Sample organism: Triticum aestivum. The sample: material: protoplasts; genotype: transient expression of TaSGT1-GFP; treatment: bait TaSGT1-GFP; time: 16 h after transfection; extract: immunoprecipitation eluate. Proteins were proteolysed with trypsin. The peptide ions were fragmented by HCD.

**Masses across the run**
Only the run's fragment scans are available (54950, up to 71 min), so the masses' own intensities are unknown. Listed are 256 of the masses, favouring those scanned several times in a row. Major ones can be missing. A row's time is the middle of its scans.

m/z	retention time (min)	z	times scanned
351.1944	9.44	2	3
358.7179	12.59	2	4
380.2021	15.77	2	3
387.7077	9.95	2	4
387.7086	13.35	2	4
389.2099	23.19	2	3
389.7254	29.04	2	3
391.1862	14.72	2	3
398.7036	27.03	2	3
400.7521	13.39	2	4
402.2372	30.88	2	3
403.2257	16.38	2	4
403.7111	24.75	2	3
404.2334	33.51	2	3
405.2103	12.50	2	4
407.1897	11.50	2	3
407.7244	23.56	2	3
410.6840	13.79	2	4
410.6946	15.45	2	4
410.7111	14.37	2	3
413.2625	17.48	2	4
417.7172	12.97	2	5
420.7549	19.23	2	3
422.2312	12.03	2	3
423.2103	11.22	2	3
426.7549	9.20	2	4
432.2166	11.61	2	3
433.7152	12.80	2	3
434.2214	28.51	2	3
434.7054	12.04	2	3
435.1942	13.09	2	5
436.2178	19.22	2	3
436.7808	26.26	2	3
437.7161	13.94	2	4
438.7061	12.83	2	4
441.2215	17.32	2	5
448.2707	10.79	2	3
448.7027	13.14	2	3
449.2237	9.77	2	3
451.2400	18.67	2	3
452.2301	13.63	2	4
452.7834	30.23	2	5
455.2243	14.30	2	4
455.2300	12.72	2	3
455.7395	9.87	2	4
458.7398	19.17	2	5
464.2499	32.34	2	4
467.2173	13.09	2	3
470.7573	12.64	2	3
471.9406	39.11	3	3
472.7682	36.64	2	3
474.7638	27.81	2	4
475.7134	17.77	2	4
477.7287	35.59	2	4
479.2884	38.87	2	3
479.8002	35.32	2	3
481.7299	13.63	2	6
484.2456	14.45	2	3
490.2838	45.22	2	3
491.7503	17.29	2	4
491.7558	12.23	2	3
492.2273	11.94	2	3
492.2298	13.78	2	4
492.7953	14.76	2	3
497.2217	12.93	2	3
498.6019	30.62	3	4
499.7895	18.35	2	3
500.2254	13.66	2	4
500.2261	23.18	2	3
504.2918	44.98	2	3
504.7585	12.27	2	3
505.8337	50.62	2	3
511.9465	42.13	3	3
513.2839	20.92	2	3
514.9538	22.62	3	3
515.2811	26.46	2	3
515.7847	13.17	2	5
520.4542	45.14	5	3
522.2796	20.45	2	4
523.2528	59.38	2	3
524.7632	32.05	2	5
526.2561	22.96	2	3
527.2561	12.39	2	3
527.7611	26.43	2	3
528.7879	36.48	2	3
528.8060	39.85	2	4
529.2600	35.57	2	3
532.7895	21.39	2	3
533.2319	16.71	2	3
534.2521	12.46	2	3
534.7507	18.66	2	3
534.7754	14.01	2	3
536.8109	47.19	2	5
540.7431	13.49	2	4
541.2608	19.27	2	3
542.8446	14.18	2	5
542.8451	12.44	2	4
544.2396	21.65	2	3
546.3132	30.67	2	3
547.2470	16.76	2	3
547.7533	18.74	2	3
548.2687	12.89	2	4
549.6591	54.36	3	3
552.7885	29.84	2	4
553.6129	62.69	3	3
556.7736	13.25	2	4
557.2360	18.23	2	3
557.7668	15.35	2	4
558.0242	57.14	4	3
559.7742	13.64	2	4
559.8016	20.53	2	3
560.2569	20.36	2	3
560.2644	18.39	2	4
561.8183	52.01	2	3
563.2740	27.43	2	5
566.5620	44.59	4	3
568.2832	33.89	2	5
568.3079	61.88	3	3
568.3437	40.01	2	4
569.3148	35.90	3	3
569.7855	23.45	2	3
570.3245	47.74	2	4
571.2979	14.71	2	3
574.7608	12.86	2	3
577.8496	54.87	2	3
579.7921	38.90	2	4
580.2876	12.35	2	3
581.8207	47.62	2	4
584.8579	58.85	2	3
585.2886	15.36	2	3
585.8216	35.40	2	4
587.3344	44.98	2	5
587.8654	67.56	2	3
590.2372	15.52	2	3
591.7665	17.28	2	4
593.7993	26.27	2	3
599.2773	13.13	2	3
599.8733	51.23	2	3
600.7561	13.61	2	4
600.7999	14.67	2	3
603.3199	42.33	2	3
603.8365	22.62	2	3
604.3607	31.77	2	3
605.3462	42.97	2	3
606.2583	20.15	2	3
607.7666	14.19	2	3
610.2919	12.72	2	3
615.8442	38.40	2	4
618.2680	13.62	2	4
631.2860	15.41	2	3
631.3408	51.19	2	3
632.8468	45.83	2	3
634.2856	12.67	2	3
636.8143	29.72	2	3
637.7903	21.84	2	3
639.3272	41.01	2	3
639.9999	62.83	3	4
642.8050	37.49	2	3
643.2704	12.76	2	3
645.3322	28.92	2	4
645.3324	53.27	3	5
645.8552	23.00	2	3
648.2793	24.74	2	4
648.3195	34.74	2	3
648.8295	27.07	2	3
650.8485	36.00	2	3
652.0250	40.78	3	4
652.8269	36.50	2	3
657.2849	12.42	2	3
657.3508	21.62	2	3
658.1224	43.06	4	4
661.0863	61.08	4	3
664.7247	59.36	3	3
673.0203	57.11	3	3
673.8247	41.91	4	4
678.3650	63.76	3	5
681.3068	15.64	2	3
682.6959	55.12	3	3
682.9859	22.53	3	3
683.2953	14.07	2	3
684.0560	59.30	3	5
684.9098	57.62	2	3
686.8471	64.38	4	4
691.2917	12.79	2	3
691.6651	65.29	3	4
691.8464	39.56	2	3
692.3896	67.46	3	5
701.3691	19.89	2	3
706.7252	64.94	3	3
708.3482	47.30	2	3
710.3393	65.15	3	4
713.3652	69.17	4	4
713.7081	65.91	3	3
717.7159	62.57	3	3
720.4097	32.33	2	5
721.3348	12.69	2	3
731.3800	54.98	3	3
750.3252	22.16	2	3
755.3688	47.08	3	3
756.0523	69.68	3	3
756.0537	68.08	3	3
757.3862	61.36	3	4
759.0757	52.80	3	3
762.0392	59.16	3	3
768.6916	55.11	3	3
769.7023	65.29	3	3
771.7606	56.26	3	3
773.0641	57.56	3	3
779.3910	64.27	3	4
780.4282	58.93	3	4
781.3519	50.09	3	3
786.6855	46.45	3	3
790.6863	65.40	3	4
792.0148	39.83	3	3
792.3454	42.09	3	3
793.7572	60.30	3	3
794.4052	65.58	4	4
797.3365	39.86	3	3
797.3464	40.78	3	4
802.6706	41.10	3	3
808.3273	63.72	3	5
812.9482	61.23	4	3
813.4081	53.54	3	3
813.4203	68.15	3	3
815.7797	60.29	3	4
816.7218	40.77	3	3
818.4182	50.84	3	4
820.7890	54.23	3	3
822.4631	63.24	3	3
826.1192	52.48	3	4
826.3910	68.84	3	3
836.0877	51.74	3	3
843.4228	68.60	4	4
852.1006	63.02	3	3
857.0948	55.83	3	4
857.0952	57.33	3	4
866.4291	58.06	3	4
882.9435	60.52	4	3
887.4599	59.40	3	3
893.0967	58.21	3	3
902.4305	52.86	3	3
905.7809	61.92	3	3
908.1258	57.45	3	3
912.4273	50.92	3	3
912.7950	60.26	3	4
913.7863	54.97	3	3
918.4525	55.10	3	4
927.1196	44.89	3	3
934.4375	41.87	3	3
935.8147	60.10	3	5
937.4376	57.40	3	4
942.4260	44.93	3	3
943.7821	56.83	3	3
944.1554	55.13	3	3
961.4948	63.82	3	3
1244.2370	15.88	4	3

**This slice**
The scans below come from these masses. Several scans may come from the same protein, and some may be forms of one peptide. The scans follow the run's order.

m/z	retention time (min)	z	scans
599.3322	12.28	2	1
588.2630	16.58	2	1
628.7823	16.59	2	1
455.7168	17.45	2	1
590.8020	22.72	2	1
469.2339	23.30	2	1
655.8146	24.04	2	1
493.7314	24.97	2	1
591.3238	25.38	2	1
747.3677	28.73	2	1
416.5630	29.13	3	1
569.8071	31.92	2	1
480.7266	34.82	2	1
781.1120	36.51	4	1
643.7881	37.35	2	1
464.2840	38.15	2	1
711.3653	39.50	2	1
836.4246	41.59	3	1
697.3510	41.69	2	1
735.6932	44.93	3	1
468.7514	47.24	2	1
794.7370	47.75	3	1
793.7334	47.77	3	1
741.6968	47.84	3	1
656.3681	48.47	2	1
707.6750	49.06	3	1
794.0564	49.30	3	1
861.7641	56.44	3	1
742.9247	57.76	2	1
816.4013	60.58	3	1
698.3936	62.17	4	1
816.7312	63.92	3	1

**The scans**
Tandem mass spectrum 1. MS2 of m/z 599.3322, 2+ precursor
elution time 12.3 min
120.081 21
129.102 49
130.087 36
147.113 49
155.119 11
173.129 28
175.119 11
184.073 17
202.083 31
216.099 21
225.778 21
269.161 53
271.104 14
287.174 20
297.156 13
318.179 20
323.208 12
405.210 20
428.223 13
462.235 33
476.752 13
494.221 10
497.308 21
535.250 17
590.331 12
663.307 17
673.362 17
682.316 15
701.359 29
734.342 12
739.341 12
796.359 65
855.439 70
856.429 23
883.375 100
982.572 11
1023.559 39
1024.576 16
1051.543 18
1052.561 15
Peaks accounted for:
147.113,y1 +K
497.308,y5
982.572,y9
216.099,b3 +GGT
701.359,b7
855.439,b9 +PG
428.223,b9++
476.752,b10++ +P
1051.543,b11 +V
129.102,y1-H2O
130.087,y1-NH3
297.156,b4-H2O
673.362,a7
1023.559,a11
590.331,p-H2O++
Interpretation: GGTVTREPGPVK, 0.90

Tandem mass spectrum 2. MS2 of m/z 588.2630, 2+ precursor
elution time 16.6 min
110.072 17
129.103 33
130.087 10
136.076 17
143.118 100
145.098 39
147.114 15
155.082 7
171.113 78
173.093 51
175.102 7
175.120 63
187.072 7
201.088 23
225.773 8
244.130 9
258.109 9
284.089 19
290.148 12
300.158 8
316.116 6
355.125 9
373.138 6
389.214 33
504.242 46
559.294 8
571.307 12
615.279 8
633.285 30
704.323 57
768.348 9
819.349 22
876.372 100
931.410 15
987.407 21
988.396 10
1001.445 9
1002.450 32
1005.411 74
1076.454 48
Peaks accounted for:
175.120,y1 +R
290.148,y2 +D
389.214,y3 +V
504.242,y4 +D
633.285,y5 +E
704.323,y6 +A
819.349,y7 +D
876.372,y8 +G
1005.411,y9 +E
1076.454,y10 +A
171.113,b2 +VA
300.158,b3 +E
615.279,y5-H2O
987.407,y9-H2O
988.396,y9-NH3
143.118,a2
173.093,int. AE-CO
187.072,int. EG
201.088,int. AE
258.109,int. AEG
316.116,int. DAE
373.138,int. AEGD
Interpretation: VAEGDAEDVDR, 0.99

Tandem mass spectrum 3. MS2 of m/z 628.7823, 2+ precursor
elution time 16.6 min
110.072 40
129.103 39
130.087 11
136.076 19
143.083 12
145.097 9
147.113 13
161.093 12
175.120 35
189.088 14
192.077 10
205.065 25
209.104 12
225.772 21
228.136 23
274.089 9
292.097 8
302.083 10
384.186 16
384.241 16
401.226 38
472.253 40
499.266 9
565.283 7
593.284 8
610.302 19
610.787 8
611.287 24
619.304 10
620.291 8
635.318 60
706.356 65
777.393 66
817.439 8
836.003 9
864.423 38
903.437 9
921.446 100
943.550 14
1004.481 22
Peaks accounted for:
175.120,y1 +R
472.253,y4 +APE
635.318,y5 +Y
706.356,y6 +A
777.393,y7 +A
864.423,y8 +S
921.446,y9 +G
189.088,b2 +TS
384.186,y3-NH3
903.437,y9-H2O
1004.481,y10-CH4SO
161.093,a2
143.083,int. AA
205.065,int. M(ox)G
274.089,int. SM(ox)G-H2O
292.097,int. SM(ox)G
136.076,immonium Y
Interpretation: TSM(ox)GSAAYAPER, 0.99

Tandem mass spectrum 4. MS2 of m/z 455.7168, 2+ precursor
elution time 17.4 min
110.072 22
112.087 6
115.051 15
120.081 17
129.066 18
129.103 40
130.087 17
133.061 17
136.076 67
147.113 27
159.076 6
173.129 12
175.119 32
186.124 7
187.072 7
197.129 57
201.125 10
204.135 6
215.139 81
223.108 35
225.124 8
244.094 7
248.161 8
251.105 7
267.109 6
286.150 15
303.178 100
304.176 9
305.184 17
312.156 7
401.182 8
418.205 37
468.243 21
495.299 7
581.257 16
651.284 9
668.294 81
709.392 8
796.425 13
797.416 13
Peaks accounted for:
175.119,y1 +R
303.178,y2 +Q
418.205,y3 +D
668.294,y5 +SY
286.150,y2-NH3
401.182,y3-NH3
225.124,b2-H2O
312.156,b3-H2O
215.139,a2
173.129,int. IS-CO
201.125,int. IS
223.108,int. SY-CO
244.094,int. DQ
251.105,int. SY
112.087,immonium R-NH3
136.076,immonium Y
Interpretation: EISYDQR, 0.99

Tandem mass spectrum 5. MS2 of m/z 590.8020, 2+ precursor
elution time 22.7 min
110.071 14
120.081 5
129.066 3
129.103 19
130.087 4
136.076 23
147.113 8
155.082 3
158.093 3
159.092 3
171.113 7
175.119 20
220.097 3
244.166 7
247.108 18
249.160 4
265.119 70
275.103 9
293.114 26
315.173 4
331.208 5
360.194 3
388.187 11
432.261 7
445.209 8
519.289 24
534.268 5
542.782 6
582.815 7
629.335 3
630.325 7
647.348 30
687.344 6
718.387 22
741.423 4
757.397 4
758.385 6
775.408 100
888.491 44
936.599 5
Peaks accounted for:
175.119,y1 +R
331.208,y3 +GV
432.261,y4 +T
519.289,y5 +S
647.348,y6 +Q
718.387,y7 +A
775.408,y8 +G
888.491,y9 +L
293.114,b2 +EY
158.093,y1-NH3
629.335,y6-H2O
630.325,y6-NH3
315.173,y6-H2O++
757.397,y8-H2O
758.385,y8-NH3
275.103,b2-H2O
388.187,b3-H2O
445.209,b4-H2O
265.119,a2
129.066,int. GA
171.113,int. LG
136.076,immonium Y
Interpretation: EYLGAQSTGVR, 0.99

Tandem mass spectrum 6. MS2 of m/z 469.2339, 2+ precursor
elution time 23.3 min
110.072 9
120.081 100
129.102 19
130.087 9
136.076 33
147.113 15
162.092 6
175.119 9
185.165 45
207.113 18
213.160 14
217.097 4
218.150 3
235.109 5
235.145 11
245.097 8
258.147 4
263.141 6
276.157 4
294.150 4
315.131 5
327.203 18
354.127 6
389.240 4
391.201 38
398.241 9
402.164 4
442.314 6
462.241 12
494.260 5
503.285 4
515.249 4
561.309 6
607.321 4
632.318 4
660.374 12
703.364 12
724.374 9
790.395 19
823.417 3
Peaks accounted for:
147.113,y1 +K
276.157,y2 +E
389.240,y3 +L
503.285,y4 +N
703.364,y6 +AE
790.395,y7 +S
235.109,b2 +FS
129.102,y1-H2O
130.087,y1-NH3
258.147,y2-H2O
217.097,b2-H2O
207.113,a2
315.131,int. AEN
402.164,int. SAEN
120.081,immonium F
Interpretation: FSAENLEK, 0.99

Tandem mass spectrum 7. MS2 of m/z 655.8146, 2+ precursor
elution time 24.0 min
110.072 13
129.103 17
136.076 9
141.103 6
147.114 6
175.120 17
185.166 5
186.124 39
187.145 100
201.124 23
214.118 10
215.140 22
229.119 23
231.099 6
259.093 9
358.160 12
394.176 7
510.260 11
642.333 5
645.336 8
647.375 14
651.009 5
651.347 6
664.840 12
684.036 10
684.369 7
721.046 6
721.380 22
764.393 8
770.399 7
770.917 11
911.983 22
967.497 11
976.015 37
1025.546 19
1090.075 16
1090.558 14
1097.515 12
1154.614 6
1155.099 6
Peaks accounted for:
147.114,y1 +K
510.260,y4 +YEA
1097.515,y11
214.118,b2 +NV
129.103,y1-H2O
201.124,y2-NH3
186.124,a2
136.076,immonium Y
Interpretation: NVGSDASAVYEAK, 0.90

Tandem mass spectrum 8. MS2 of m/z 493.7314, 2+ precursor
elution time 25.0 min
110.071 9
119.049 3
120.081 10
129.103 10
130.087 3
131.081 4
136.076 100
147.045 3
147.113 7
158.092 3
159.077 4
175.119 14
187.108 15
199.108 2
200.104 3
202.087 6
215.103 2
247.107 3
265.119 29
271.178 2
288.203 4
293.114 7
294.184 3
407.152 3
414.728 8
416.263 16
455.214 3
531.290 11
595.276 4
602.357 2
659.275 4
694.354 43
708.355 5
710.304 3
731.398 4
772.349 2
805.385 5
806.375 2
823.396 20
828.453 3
Peaks accounted for:
175.119,y1 +R
288.203,y2 +L
416.263,y3 +Q
531.290,y4 +D
694.354,y5 +Y
823.396,y6 +E
293.114,b2 +YE
158.092,y1-NH3
271.178,y2-NH3
805.385,y6-H2O
806.375,y6-NH3
265.119,a2
136.076,immonium Y
Interpretation: YEYDQLR, 0.95

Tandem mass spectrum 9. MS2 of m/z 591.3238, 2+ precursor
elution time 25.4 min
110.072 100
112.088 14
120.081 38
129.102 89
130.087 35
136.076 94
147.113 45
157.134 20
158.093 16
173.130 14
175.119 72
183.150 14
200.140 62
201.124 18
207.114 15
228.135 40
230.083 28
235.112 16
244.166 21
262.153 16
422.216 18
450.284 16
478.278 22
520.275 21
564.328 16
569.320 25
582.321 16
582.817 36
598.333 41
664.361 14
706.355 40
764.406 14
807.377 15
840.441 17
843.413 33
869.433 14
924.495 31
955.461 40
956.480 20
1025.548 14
Peaks accounted for: no ion series assigned
Interpretation: no peptide assigned

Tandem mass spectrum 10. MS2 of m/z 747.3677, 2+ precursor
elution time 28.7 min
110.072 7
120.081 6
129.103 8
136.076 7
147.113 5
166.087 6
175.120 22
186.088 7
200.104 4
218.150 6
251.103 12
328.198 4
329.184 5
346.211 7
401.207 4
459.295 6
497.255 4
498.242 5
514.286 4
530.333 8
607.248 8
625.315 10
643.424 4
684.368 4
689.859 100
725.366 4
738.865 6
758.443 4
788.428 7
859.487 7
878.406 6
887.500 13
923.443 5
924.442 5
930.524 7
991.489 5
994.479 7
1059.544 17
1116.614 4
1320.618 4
Peaks accounted for:
175.120,y1 +R
788.428,y7
887.500,y8 +V
1059.544,y10 +GD
689.859,y12++ +YR
607.248,b5
878.406,b8 +VTA
991.489,b9 +L
251.103,a2
738.865,p-NH3++
200.104,int. QA
136.076,immonium Y
Interpretation: DYRGDVTALQAER, 0.99

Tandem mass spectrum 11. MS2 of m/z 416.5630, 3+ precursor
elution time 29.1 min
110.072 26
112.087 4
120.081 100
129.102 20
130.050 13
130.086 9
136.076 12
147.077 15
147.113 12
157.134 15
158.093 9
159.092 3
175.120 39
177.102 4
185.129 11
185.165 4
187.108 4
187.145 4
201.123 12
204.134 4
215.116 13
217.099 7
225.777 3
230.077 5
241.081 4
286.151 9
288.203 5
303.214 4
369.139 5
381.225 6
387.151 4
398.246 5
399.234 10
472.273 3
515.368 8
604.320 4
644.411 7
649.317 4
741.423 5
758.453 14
Peaks accounted for:
175.120,y1 +R
303.214,y2 +K
515.368,y4 +VI
644.411,y5 +E
758.453,y6 +N
158.093,y1-NH3
741.423,y6-NH3
230.077,int. ND
112.087,immonium R-NH3
120.081,immonium F
Interpretation: FNDLNEVIKR, 0.99

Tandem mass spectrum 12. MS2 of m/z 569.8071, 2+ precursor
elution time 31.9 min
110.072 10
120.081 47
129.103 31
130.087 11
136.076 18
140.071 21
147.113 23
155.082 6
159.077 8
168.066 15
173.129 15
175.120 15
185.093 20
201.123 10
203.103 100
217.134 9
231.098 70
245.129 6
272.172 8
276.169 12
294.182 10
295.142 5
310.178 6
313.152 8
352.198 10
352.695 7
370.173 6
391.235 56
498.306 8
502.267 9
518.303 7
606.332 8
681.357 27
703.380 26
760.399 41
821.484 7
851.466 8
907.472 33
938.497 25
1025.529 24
Peaks accounted for: no ion series assigned
Interpretation: no reliable match

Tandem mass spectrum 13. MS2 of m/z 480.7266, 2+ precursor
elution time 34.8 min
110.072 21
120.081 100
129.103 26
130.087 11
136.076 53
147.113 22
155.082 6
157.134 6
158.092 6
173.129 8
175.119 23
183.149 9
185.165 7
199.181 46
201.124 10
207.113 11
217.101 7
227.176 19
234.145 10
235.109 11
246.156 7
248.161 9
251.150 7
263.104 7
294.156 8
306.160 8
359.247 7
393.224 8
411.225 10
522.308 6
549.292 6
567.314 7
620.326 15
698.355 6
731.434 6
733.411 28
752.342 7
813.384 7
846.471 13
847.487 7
Peaks accounted for:
147.113,y1 +K
248.161,y2 +T
411.225,y3 +Y
567.314,y5 +GV
698.355,y6 +M
813.384,y7 +D
263.104,b2 +FD
129.103,y1-H2O
130.087,y1-NH3
235.109,a2
120.081,immonium F
136.076,immonium Y
Interpretation: FDMGVYTK, 0.99

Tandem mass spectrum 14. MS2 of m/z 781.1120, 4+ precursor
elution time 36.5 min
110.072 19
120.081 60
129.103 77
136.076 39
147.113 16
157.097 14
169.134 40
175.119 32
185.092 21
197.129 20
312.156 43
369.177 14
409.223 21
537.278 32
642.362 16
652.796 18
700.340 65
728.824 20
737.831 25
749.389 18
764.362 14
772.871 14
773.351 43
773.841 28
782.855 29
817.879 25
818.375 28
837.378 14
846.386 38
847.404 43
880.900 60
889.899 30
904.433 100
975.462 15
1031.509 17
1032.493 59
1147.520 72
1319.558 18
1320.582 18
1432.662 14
Peaks accounted for:
175.119,y1 +R
409.223,y3 +YA
537.278,y4 +Q
700.340,y5 +Y
847.404,y6 +F
904.433,y7 +G
975.462,y8 +A
1032.493,y9 +G
1147.520,y10 +D
185.092,b2 +SP
837.378,b8
652.796,b13++
817.879,b17++
846.386,b18++ +G
889.899,b19++ +S
737.831,b15-H2O++
773.351,b16-H2O++
880.900,b19-H2O++
157.097,a2
169.134,int. PV-CO
197.129,int. PV
312.156,int. PVD
369.177,int. PVDG
110.072,immonium H
120.081,immonium F
136.076,immonium Y
818.375,b17++ isotope
Interpretation: SPLDTEGHGTHTASTAAGSPVDGAGFYQYAR, 0.99

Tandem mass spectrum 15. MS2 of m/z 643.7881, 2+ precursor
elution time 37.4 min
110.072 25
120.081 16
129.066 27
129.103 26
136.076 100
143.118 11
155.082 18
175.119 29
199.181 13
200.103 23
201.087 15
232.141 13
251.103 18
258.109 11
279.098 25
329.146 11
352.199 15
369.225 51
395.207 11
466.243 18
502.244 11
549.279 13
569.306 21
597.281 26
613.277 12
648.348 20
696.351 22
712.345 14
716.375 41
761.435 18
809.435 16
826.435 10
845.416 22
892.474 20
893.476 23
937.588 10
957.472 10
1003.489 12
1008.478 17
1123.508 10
Peaks accounted for:
175.119,y1 +R
369.225,y3 +PP
569.306,y5 +AE
716.375,y6 +F
845.416,y7 +E
1008.478,y8 +Y
1123.508,y9 +D
279.098,b2 +YD
352.199,y3-NH3
251.103,a2
201.087,int. AE
120.081,immonium F
136.076,immonium Y
Interpretation: YDYEFAEPPR, 0.99
Likely interfering peptide: AGAEM(ox)LVMAYGR, charge 2, m/z 642.81; its peaks: b2 129.066, b3 200.103, y2 232.141, b4 329.146, y3 395.207, y4 466.243, y5 597.281, y6 696.351, y7 809.435

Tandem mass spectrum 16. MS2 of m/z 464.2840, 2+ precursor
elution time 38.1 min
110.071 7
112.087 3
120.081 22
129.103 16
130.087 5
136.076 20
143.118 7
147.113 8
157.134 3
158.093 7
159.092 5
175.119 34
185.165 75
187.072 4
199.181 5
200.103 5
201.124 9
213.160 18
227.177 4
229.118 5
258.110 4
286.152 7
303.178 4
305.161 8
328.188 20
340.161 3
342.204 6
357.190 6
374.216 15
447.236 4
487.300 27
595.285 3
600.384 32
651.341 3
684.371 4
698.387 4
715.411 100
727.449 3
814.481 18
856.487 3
Peaks accounted for:
175.119,y1 +R
303.178,y2 +Q
374.216,y3 +A
487.300,y4 +L
600.384,y5 +I
715.411,y6 +D
814.481,y7 +V
213.160,b2 +LV
328.188,b3 +D
158.093,y1-NH3
286.152,y2-NH3
357.190,y3-NH3
698.387,y6-NH3
185.165,a2
199.181,int. IL-CO
200.103,int. AQ
201.124,int. DI-CO
227.177,int. IL
229.118,int. DI
342.204,int. DIL
112.087,immonium R-NH3
Interpretation: LVDILAQR, 0.99

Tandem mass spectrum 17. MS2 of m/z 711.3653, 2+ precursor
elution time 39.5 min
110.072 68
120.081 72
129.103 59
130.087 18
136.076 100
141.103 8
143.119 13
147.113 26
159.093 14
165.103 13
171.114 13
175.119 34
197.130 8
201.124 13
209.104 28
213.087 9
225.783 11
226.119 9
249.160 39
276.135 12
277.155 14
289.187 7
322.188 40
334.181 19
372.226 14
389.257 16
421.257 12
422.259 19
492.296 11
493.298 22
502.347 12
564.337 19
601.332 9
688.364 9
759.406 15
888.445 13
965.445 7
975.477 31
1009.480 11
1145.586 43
Peaks accounted for:
175.119,y1 +R
389.257,y3 +TI
601.332,y5 +PD
688.364,y6 +S
759.406,y7 +A
888.445,y8 +E
975.477,y9 +S
1145.586,y11 +GL
277.155,b2 +YI
334.181,b3 +G
372.226,y3-NH3
249.160,a2
136.076,immonium Y
Interpretation: YIGLSEASPDTIR, 0.99

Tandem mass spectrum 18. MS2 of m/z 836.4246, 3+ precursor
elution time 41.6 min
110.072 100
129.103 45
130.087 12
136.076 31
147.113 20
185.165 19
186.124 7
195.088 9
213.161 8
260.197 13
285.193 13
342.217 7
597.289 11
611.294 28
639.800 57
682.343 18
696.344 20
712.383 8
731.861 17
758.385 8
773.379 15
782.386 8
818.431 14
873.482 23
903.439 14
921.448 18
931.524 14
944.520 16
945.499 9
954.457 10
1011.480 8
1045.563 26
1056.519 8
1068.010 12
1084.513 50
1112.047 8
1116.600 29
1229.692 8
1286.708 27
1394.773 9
Peaks accounted for:
147.113,y1 +K
260.197,y2 +I
873.482,y8
944.520,y9 +A
1045.563,y10 +T
1116.600,y11 +A
1229.692,y12 +L
1286.708,y13 +G
712.383,y14++ +H
1112.047,y21++
186.124,b2 +KG
285.193,b3 +V
342.217,b4 +G
758.385,b8
921.448,b9 +Y
1084.513,b10 +Y
611.294,b11++ +H
639.800,b12++ +G
696.344,b13++ +L
731.861,b14++ +A
782.386,b15++ +T
903.439,b18++ +AGN
1068.010,b21++ +TNN
129.103,y1-H2O
130.087,y1-NH3
773.379,b15-H2O++
1056.519,a10
195.088,int. HG
110.072,immonium H
136.076,immonium Y
Interpretation: KGVGPGDFYYHGLATAGNTNNLIK, 0.99

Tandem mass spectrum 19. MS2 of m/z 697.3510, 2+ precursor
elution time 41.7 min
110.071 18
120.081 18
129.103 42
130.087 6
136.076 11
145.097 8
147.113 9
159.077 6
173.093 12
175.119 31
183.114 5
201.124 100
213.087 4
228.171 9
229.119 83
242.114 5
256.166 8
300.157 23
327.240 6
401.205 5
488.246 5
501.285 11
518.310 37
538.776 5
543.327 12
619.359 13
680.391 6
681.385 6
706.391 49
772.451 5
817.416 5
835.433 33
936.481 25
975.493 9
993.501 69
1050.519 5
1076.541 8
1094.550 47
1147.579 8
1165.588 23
Peaks accounted for:
175.119,y1 +R
518.310,y4 +PFV
619.359,y5 +T
706.391,y6 +S
835.433,y7 +E
936.481,y8 +T
993.501,y9 +G
1094.550,y10 +T
1165.588,y11 +A
229.119,b2 +DL
300.157,b3 +A
401.205,b4 +T
501.285,y4-NH3
817.416,y7-H2O
975.493,y9-H2O
488.246,y9-H2O++
1076.541,y10-H2O
538.776,y10-H2O++
1147.579,y11-H2O
201.124,a2
145.097,int. AT-CO
159.077,int. TG
173.093,int. AT
120.081,immonium F
Interpretation: DLATGTESTPFVR, 0.99

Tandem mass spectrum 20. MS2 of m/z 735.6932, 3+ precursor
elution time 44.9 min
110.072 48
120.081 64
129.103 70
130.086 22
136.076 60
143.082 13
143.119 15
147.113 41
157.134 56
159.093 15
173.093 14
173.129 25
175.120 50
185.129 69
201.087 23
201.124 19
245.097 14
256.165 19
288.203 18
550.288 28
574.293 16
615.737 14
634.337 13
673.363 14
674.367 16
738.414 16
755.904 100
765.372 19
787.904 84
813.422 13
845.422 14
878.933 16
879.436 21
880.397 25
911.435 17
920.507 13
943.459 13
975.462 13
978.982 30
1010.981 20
Peaks accounted for:
175.120,y1 +R
634.337,y5
787.904,y14++
845.422,y15++ +D
975.462,y17++ +EM
1010.981,y18++ +A
185.129,b2 +LA
256.165,b3 +A
755.904,y14-CH4SO++
813.422,y15-CH4SO++
943.459,y17-CH4SO++
978.982,y18-CH4SO++
157.134,a2
Interpretation: LAAEMDPSGRDDISILAM(ox)QR, 0.90

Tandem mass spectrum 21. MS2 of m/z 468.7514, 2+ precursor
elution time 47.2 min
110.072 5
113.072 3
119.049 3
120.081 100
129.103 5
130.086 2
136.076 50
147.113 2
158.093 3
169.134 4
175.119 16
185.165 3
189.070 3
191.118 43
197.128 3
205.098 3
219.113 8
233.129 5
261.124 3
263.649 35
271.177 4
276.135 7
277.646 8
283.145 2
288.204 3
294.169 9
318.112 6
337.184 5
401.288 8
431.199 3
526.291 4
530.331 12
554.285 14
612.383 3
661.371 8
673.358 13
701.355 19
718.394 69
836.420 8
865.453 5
Peaks accounted for:
175.119,y1 +R
288.204,y2 +L
401.288,y3 +L
530.331,y4 +E
661.371,y5 +M
718.394,y6 +G
219.113,b2 +AF
276.135,b3 +G
158.093,y1-NH3
271.177,y2-NH3
191.118,a2
189.070,int. GM
205.098,int. FG
318.112,int. GME
431.199,int. GMEL
120.081,immonium F
Interpretation: AFGMELLR, 0.99

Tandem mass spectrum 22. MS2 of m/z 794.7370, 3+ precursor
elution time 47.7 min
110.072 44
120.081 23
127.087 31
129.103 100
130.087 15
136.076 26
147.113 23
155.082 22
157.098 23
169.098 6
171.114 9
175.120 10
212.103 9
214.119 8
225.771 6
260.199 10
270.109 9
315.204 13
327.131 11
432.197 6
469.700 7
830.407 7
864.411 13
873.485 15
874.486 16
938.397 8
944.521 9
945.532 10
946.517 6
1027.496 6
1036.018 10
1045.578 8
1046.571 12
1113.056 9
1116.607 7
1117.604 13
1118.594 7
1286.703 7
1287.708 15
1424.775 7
Peaks accounted for:
147.113,y1 +K
260.199,y2 +I
873.485,y8
944.521,y9 +A
1045.578,y10 +T
1116.607,y11 +A
1286.703,y13 +GL
157.098,b2 +GV
214.119,b3 +G
130.087,y1-NH3
129.103,a2
127.087,int. GP-CO
155.082,int. GP
171.114,int. GL
212.103,int. GPG
270.109,int. PGD
327.131,int. GPGD
110.072,immonium H
120.081,immonium F
136.076,immonium Y
874.486,y8 isotope
945.532,y9 isotope
1117.604,y11 isotope
1287.708,y13 isotope
Interpretation: GVGPGDFYYHGLATAGNTNNLIK as its M+3 isotope, 0.90

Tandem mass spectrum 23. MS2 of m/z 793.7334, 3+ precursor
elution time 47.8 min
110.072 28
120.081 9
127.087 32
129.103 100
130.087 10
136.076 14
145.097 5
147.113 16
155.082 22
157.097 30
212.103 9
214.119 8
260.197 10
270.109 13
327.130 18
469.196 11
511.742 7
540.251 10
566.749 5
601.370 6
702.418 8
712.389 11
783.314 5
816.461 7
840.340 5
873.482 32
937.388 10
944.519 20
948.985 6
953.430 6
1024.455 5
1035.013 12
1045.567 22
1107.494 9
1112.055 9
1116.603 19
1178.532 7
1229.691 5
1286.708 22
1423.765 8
Relative to scan 18, this peptide measures about 128.07 Da lighter. Recurring here: scan 18's y8, y9, y10, y11, y12, y13, y14++ and y21++.
Peaks accounted for:
147.113,y1 +K
260.197,y2 +I
601.370,y5 +NNL
702.418,y6 +T
816.461,y7 +N
873.482,y8 +G
944.519,y9 +A
1045.567,y10 +T
1116.603,y11 +A
1229.691,y12 +L
1286.708,y13 +G
1423.765,y14 +H
712.389,y14++
948.985,y17++ +FYY
1035.013,y19++ +GD
1112.055,y21++ +GP
157.097,b2 +GV
214.119,b3 +G
130.087,y1-NH3
566.749,b11-H2O++
129.103,a2
127.087,int. GP-CO
155.082,int. GP
212.103,int. GPG
270.109,int. PGD
327.130,int. GPGD
110.072,immonium H
120.081,immonium F
136.076,immonium Y
Interpretation: GVGPGDFYYHGLATAGNTNNLIK, 0.90

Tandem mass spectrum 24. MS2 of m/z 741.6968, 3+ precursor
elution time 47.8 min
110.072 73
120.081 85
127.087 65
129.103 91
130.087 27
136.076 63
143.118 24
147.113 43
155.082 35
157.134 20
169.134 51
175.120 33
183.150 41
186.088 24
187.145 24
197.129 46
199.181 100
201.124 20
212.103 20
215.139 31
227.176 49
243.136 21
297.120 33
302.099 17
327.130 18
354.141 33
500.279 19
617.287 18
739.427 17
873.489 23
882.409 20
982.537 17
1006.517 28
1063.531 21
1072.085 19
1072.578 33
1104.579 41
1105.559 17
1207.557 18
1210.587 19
Peaks accounted for:
147.113,y1 +K
187.145,y3++ +LI
873.489,y8
155.082,b2 +GP
212.103,b3 +G
327.130,b4 +D
129.103,y1-H2O
130.087,y1-NH3
127.087,a2
110.072,immonium H
120.081,immonium F
136.076,immonium Y
Interpretation: GPGDFYYHGLATAGNTNNLIK, 0.75

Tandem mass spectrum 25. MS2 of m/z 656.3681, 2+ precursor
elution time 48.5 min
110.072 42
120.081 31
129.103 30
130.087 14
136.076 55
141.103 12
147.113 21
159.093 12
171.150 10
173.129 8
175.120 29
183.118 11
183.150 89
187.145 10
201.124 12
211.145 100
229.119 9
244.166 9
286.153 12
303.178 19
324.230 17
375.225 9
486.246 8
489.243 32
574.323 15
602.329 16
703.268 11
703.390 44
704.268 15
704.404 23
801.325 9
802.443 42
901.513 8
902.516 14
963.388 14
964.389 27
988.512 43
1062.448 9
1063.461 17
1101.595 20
Peaks accounted for:
147.113,y1 +K
375.225,y3 +VE
574.323,y5 +AQ
988.512,y8 +WVE
1101.595,y9 +I
211.145,b2 +PL
324.230,b3 +I
129.103,y1-H2O
130.087,y1-NH3
486.246,y8-NH3++
183.150,a2
201.124,int. VE-CO
229.119,int. VE
159.093,immonium W
Interpretation: PLIWVEAQVEK, 0.99

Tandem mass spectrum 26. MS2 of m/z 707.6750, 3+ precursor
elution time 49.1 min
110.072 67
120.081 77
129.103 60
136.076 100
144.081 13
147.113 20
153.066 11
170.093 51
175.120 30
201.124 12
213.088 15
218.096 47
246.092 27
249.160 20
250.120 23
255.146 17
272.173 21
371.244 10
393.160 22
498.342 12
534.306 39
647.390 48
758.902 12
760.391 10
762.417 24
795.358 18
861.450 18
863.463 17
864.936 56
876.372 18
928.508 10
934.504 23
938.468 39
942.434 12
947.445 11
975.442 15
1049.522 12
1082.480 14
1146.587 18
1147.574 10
Peaks accounted for:
175.120,y1 +R
272.173,y2 +P
371.244,y3 +V
534.306,y4 +Y
647.390,y5 +I
762.417,y6 +D
863.463,y7 +T
934.504,y8 +A
1049.522,y9 +D
1146.587,y10 +P
758.902,y13++ +RDV
864.936,y15++ +PD
938.468,y16++ +F
246.092,b2 +NM
393.160,b3 +F
876.372,b7
975.442,b8 +V
255.146,y2-NH3
218.096,a2
947.445,a8
213.088,int. PD
120.081,immonium F
136.076,immonium Y
Interpretation: NMFPDRDVPDATDIYVPR, 0.99

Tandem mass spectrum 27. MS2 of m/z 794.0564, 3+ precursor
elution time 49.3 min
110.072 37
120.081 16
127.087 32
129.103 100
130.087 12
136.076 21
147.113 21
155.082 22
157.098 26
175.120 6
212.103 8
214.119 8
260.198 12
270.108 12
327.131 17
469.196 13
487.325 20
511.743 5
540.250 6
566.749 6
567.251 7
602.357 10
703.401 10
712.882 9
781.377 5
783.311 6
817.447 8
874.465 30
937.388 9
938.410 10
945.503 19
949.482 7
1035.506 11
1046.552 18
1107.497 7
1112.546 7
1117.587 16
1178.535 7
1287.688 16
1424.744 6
Relative to scan 23, the neutral mass is about 0.97 Da heavier. Shared peaks include scan 23's b2, b3, y1 and y2. Moved by the same mass: that scan's y6 to 703.401, y7 to 817.447, y8 to 874.465, y9 to 945.503, y10 to 1046.552.
Peaks accounted for:
147.113,y1 +K
260.198,y2 +I
487.325,y4 +NL
602.357,y5 +N(deam)
703.401,y6 +T
817.447,y7 +N
874.465,y8 +G
945.503,y9 +A
1046.552,y10 +T
1117.587,y11 +A
1287.688,y13 +GL
1424.744,y14 +H
712.882,y14++
949.482,y17++ +FYY
1035.506,y19++ +GD
1112.546,y21++ +GP
157.098,b2 +GV
214.119,b3 +G
130.087,y1-NH3
938.410,b9-H2O
566.749,b11-H2O++
129.103,a2
127.087,int. GP-CO
155.082,int. GP
212.103,int. GPG
270.108,int. PGD
327.131,int. GPGD
110.072,immonium H
120.081,immonium F
136.076,immonium Y
567.251,b11-H2O++ isotope
Interpretation: GVGPGDFYYHGLATAGNTN(deam)NLIK, 0.95

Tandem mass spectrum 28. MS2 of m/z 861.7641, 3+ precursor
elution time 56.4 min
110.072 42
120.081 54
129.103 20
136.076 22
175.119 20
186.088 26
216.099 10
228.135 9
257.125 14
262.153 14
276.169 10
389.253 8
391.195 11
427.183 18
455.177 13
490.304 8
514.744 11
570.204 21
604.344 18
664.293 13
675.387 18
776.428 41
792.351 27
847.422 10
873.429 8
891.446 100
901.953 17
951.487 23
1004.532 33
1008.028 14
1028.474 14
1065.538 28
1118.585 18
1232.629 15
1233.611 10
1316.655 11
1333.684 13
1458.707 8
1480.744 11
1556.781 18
Peaks accounted for:
175.119,y1 +R
276.169,y2 +T
389.253,y3 +L
490.304,y4 +T
604.344,y5 +N
675.387,y6 +A
776.428,y7 +T
1004.532,y9 +LD
1118.585,y10 +N
1232.629,y11 +N
1333.684,y12 +T
1480.744,y13 +F
186.088,b2 +AN
257.125,b3 +A
1316.655,y12-NH3
216.099,int. SQ
228.135,int. NL
120.081,immonium F
136.076,immonium Y
Interpretation: ANASQYGLAAGVFTNNLDTANTLTR, 0.99

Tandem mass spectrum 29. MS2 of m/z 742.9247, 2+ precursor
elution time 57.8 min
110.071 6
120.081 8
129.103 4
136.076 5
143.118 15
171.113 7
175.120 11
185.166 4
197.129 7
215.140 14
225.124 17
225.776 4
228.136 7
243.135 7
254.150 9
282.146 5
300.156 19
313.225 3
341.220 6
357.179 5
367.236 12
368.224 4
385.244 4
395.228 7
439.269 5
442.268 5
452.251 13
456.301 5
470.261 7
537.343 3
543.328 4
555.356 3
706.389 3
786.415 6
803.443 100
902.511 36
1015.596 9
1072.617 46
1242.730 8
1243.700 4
Peaks accounted for:
175.120,y1 +R
543.328,y5
706.389,y6 +Y
803.443,y7 +P
902.511,y8 +V
1015.596,y9 +I
1072.617,y10 +G
1242.730,y12 +GI
243.135,b2 +EL
300.156,b3 +G
470.261,b5 +IG
439.269,y4-NH3
786.415,y7-NH3
225.124,b2-H2O
282.146,b3-H2O
395.228,b4-H2O
452.251,b5-H2O
215.140,a2
442.268,a5
143.118,int. LG-CO
171.113,int. LG
197.129,int. VP
228.136,int. GIG
341.220,int. LGIG
367.236,int. GIVP
136.076,immonium Y
Interpretation: ELGIGIVPYSPIAR, 0.99

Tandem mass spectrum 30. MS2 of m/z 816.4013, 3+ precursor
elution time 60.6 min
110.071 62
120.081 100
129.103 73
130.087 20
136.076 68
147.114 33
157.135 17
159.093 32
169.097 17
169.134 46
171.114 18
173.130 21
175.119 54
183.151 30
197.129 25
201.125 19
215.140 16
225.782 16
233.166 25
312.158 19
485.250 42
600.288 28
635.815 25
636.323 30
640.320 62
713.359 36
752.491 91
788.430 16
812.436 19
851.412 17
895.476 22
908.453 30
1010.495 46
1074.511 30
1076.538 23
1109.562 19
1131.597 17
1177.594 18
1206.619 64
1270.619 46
Peaks accounted for:
175.119,y1 +R
485.250,y3 +YF
600.288,y4 +D
713.359,y5 +L
812.436,y6 +V
1074.511,y8 +DM(ox)
1270.619,y10 +PV
635.815,y10++
640.320,b5
851.412,b7 +PN
908.453,b8 +G
1076.538,b10 +PA
1177.594,b11 +T
895.476,y7-CH4SO
1010.495,y8-CH4SO
1206.619,y10-CH4SO
312.158,b5-NH3++
233.166,a2
169.097,int. PA
169.134,int. PV-CO
197.129,int. PV
110.071,immonium H
120.081,immonium F
136.076,immonium Y
Interpretation: LFNHQPNGPATPVDM(ox)VLDYFR, 0.99

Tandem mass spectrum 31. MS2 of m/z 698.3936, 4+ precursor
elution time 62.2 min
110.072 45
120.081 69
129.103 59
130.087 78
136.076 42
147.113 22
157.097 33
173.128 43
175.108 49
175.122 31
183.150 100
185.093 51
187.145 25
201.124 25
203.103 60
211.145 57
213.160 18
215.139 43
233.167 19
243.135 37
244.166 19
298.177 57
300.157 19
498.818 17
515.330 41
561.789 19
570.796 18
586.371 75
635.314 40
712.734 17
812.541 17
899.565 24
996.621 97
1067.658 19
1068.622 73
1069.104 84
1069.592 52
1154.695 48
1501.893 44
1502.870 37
Peaks accounted for:
175.122,y1 +R
515.330,y4 +QVL
586.371,y5 +A
812.541,y7 +LL
899.565,y8 +S
996.621,y9 +P
498.818,y9++
1067.658,y10 +A
1154.695,y11 +S
1501.893,y14 +PHL
712.734,y20+++
203.103,b2 +TT
185.093,b2-H2O
298.177,b3-H2O
175.108,a2
173.128,int. LS-CO
183.150,int. PL-CO
187.145,int. TI-CO
201.124,int. LS
211.145,int. PL
213.160,int. VL
215.139,int. TI
243.135,int. IE
635.314,int. PTEGHL
110.072,immonium H
Interpretation: TTIEPLPTEGHLPHLSAPSLLAQVLR, 0.90

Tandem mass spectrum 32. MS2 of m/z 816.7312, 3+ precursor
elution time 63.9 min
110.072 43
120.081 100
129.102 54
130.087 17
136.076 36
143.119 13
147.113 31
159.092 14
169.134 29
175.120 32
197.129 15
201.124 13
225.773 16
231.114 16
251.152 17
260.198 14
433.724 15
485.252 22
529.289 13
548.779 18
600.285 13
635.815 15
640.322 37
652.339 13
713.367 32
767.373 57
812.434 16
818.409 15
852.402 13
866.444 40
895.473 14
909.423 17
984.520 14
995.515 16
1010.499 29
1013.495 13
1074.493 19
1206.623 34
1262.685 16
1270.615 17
Relative to scan 30, the neutral mass is about 0.99 Da heavier. Shared peaks include that scan's y1, y3, y4, y5, y6, y8, y10 and y10++. Shifted by that mass: scan 30's b7 to 852.402, b8 to 909.423.
Peaks accounted for:
175.120,y1 +R
485.252,y3 +YF
600.285,y4 +D
713.367,y5 +L
812.434,y6 +V
1074.493,y8 +DM(ox)
1270.615,y10 +PV
635.815,y10++
640.322,b5
852.402,b7 +PN(deam)
909.423,b8 +G
895.473,y7-CH4SO
1010.499,y8-CH4SO
1206.623,y10-CH4SO
169.134,int. PV-CO
197.129,int. PV
110.072,immonium H
120.081,immonium F
136.076,immonium Y
Interpretation: LFNHQPN(deam)GPATPVDM(ox)VLDYFR, 0.90

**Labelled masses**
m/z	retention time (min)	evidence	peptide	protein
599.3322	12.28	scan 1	GGTVTREPGPVK	lactoylglutathione lyase (A0A3B5YVZ6)
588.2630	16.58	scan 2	VAEGDAEDVDR	a variant or close relative of Aldehyde dehydrogenase domain-containing protein (A0A9R1M4R5)
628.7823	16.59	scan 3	TSM(ox)GSAAYAPER	MHD domain-containing protein (A0A9R1DSD4)
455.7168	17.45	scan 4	EISYDQR	Amine oxidase domain-containing protein (A0A9R1MMK9)
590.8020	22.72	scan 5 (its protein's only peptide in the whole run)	EYLGAQSTGVR	GH18 domain-containing protein (A0A9R1DQF6) (rests on one peptide)
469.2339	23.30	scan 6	FSAENLEK	NADP-dependent oxidoreductase domain-containing protein (A0A9R1K133)
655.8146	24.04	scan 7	NVGSDASAVYEAK	Subtilisin-like protease (A0A9R1LM86)
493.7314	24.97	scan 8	YEYDQLR	Amine oxidase domain-containing protein (A0A9R1MMK9)
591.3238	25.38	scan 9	not assigned	-
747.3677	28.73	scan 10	DYRGDVTALQAER	MHD domain-containing protein (A0A9R1DSD4)
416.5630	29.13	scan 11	FNDLNEVIKR	Aldehyde dehydrogenase domain-containing protein (A0A9R1M4R5)
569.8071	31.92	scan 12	not assigned	-
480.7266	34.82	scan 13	FDMGVYTK	Amine oxidase domain-containing protein (A0A9R1MMK9)
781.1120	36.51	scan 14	SPLDTEGHGTHTASTAAGSPVDGAGFYQYAR	Subtilisin-like protease (A0A9R1LM86)
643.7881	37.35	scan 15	YDYEFAEPPR	Amine oxidase domain-containing protein (A0A9R1MMK9)
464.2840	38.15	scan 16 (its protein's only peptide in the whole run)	LVDILAQR	PURA (rests on one peptide)
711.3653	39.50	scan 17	YIGLSEASPDTIR	NADP-dependent oxidoreductase domain-containing protein (A0A9R1K133)
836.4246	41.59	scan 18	KGVGPGDFYYHGLATAGNTNNLIK	Germin-like protein (A0A3B6AS75)
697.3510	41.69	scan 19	DLATGTESTPFVR	Subtilisin-like protease (A0A9R1LM86)
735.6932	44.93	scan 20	LAAEMDPSGRDDISILAM(ox)QR	Amine oxidase domain-containing protein (A0A9R1MMK9)
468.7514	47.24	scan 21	AFGMELLR	lactoylglutathione lyase (A0A3B5YVZ6)
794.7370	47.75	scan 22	GVGPGDFYYHGLATAGNTNNLIK as its M+3 isotope	Germin-like protein (A0A3B6AS75)
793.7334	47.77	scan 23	GVGPGDFYYHGLATAGNTNNLIK	Germin-like protein (A0A3B6AS75)
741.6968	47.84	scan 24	GPGDFYYHGLATAGNTNNLIK (uncertain)	Germin-like protein (A0A3B6AS75), if the peptide is right
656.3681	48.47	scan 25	PLIWVEAQVEK	MHD domain-containing protein (A0A9R1DSD4)
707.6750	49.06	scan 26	NMFPDRDVPDATDIYVPR	Amine oxidase domain-containing protein (A0A9R1MMK9)
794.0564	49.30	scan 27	GVGPGDFYYHGLATAGNTN(deam)NLIK	Germin-like protein (A0A3B6AS75)
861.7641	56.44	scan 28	ANASQYGLAAGVFTNNLDTANTLTR	Aldehyde dehydrogenase domain-containing protein (A0A9R1M4R5)
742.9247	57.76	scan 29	ELGIGIVPYSPIAR	NADP-dependent oxidoreductase domain-containing protein (A0A9R1K133)
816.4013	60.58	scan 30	LFNHQPNGPATPVDM(ox)VLDYFR	Amine oxidase domain-containing protein (A0A9R1MMK9)
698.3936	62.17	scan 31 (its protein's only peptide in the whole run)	TTIEPLPTEGHLPHLSAPSLLAQVLR	AB hydrolase-1 domain-containing protein (A0A3B6HRJ1) (rests on one peptide)
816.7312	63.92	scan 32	LFNHQPN(deam)GPATPVDM(ox)VLDYFR	Amine oxidase domain-containing protein (A0A9R1MMK9)

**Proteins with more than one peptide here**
- Scans 1 and 21: 2 peptides of lactoylglutathione lyase (A0A3B5YVZ6). These scans cover residues 178-189 and 238-245 of its 339 residues.
- Scans 2, 11 and 28: 3 peptides of Aldehyde dehydrogenase domain-containing protein (CFC21_102154, A0A9R1M4R5) or of its close relatives.
- Scans 3, 10 and 25: 3 peptides of MHD domain-containing protein (CFC21_013451, A0A9R1DSD4). These scans cover residues 22-34, 306-316 and 358-369 of its 456 residues.
- Scans 4, 8, 13, 15, 20, 26, 30 and 32: 7 peptides of Amine oxidase domain-containing protein (CFC21_110228, A0A9R1MMK9). These scans cover residues 150-200, 262-268, 316-323, 398-415 and 436-442 of its 503 residues.
- Scans 6, 17 and 29: 3 peptides of NADP-dependent oxidoreductase domain-containing protein (CFC21_047470, A0A9R1K133). These scans cover residues 157-169, 201-214 and 238-245 of its 341 residues.
- Scans 7, 14 and 19: 3 peptides of Subtilisin-like protease (CFC21_094022, A0A9R1LM86). These scans cover residues 225-255, 605-617 and 701-713 of its 788 residues.
- Scans 18, 22, 23 and 27: 2 peptides of Germin-like protein (LOC123187274, A0A3B6AS75). These scans cover residues 46-69 of its 213 residues. Scan 24 may belong here too.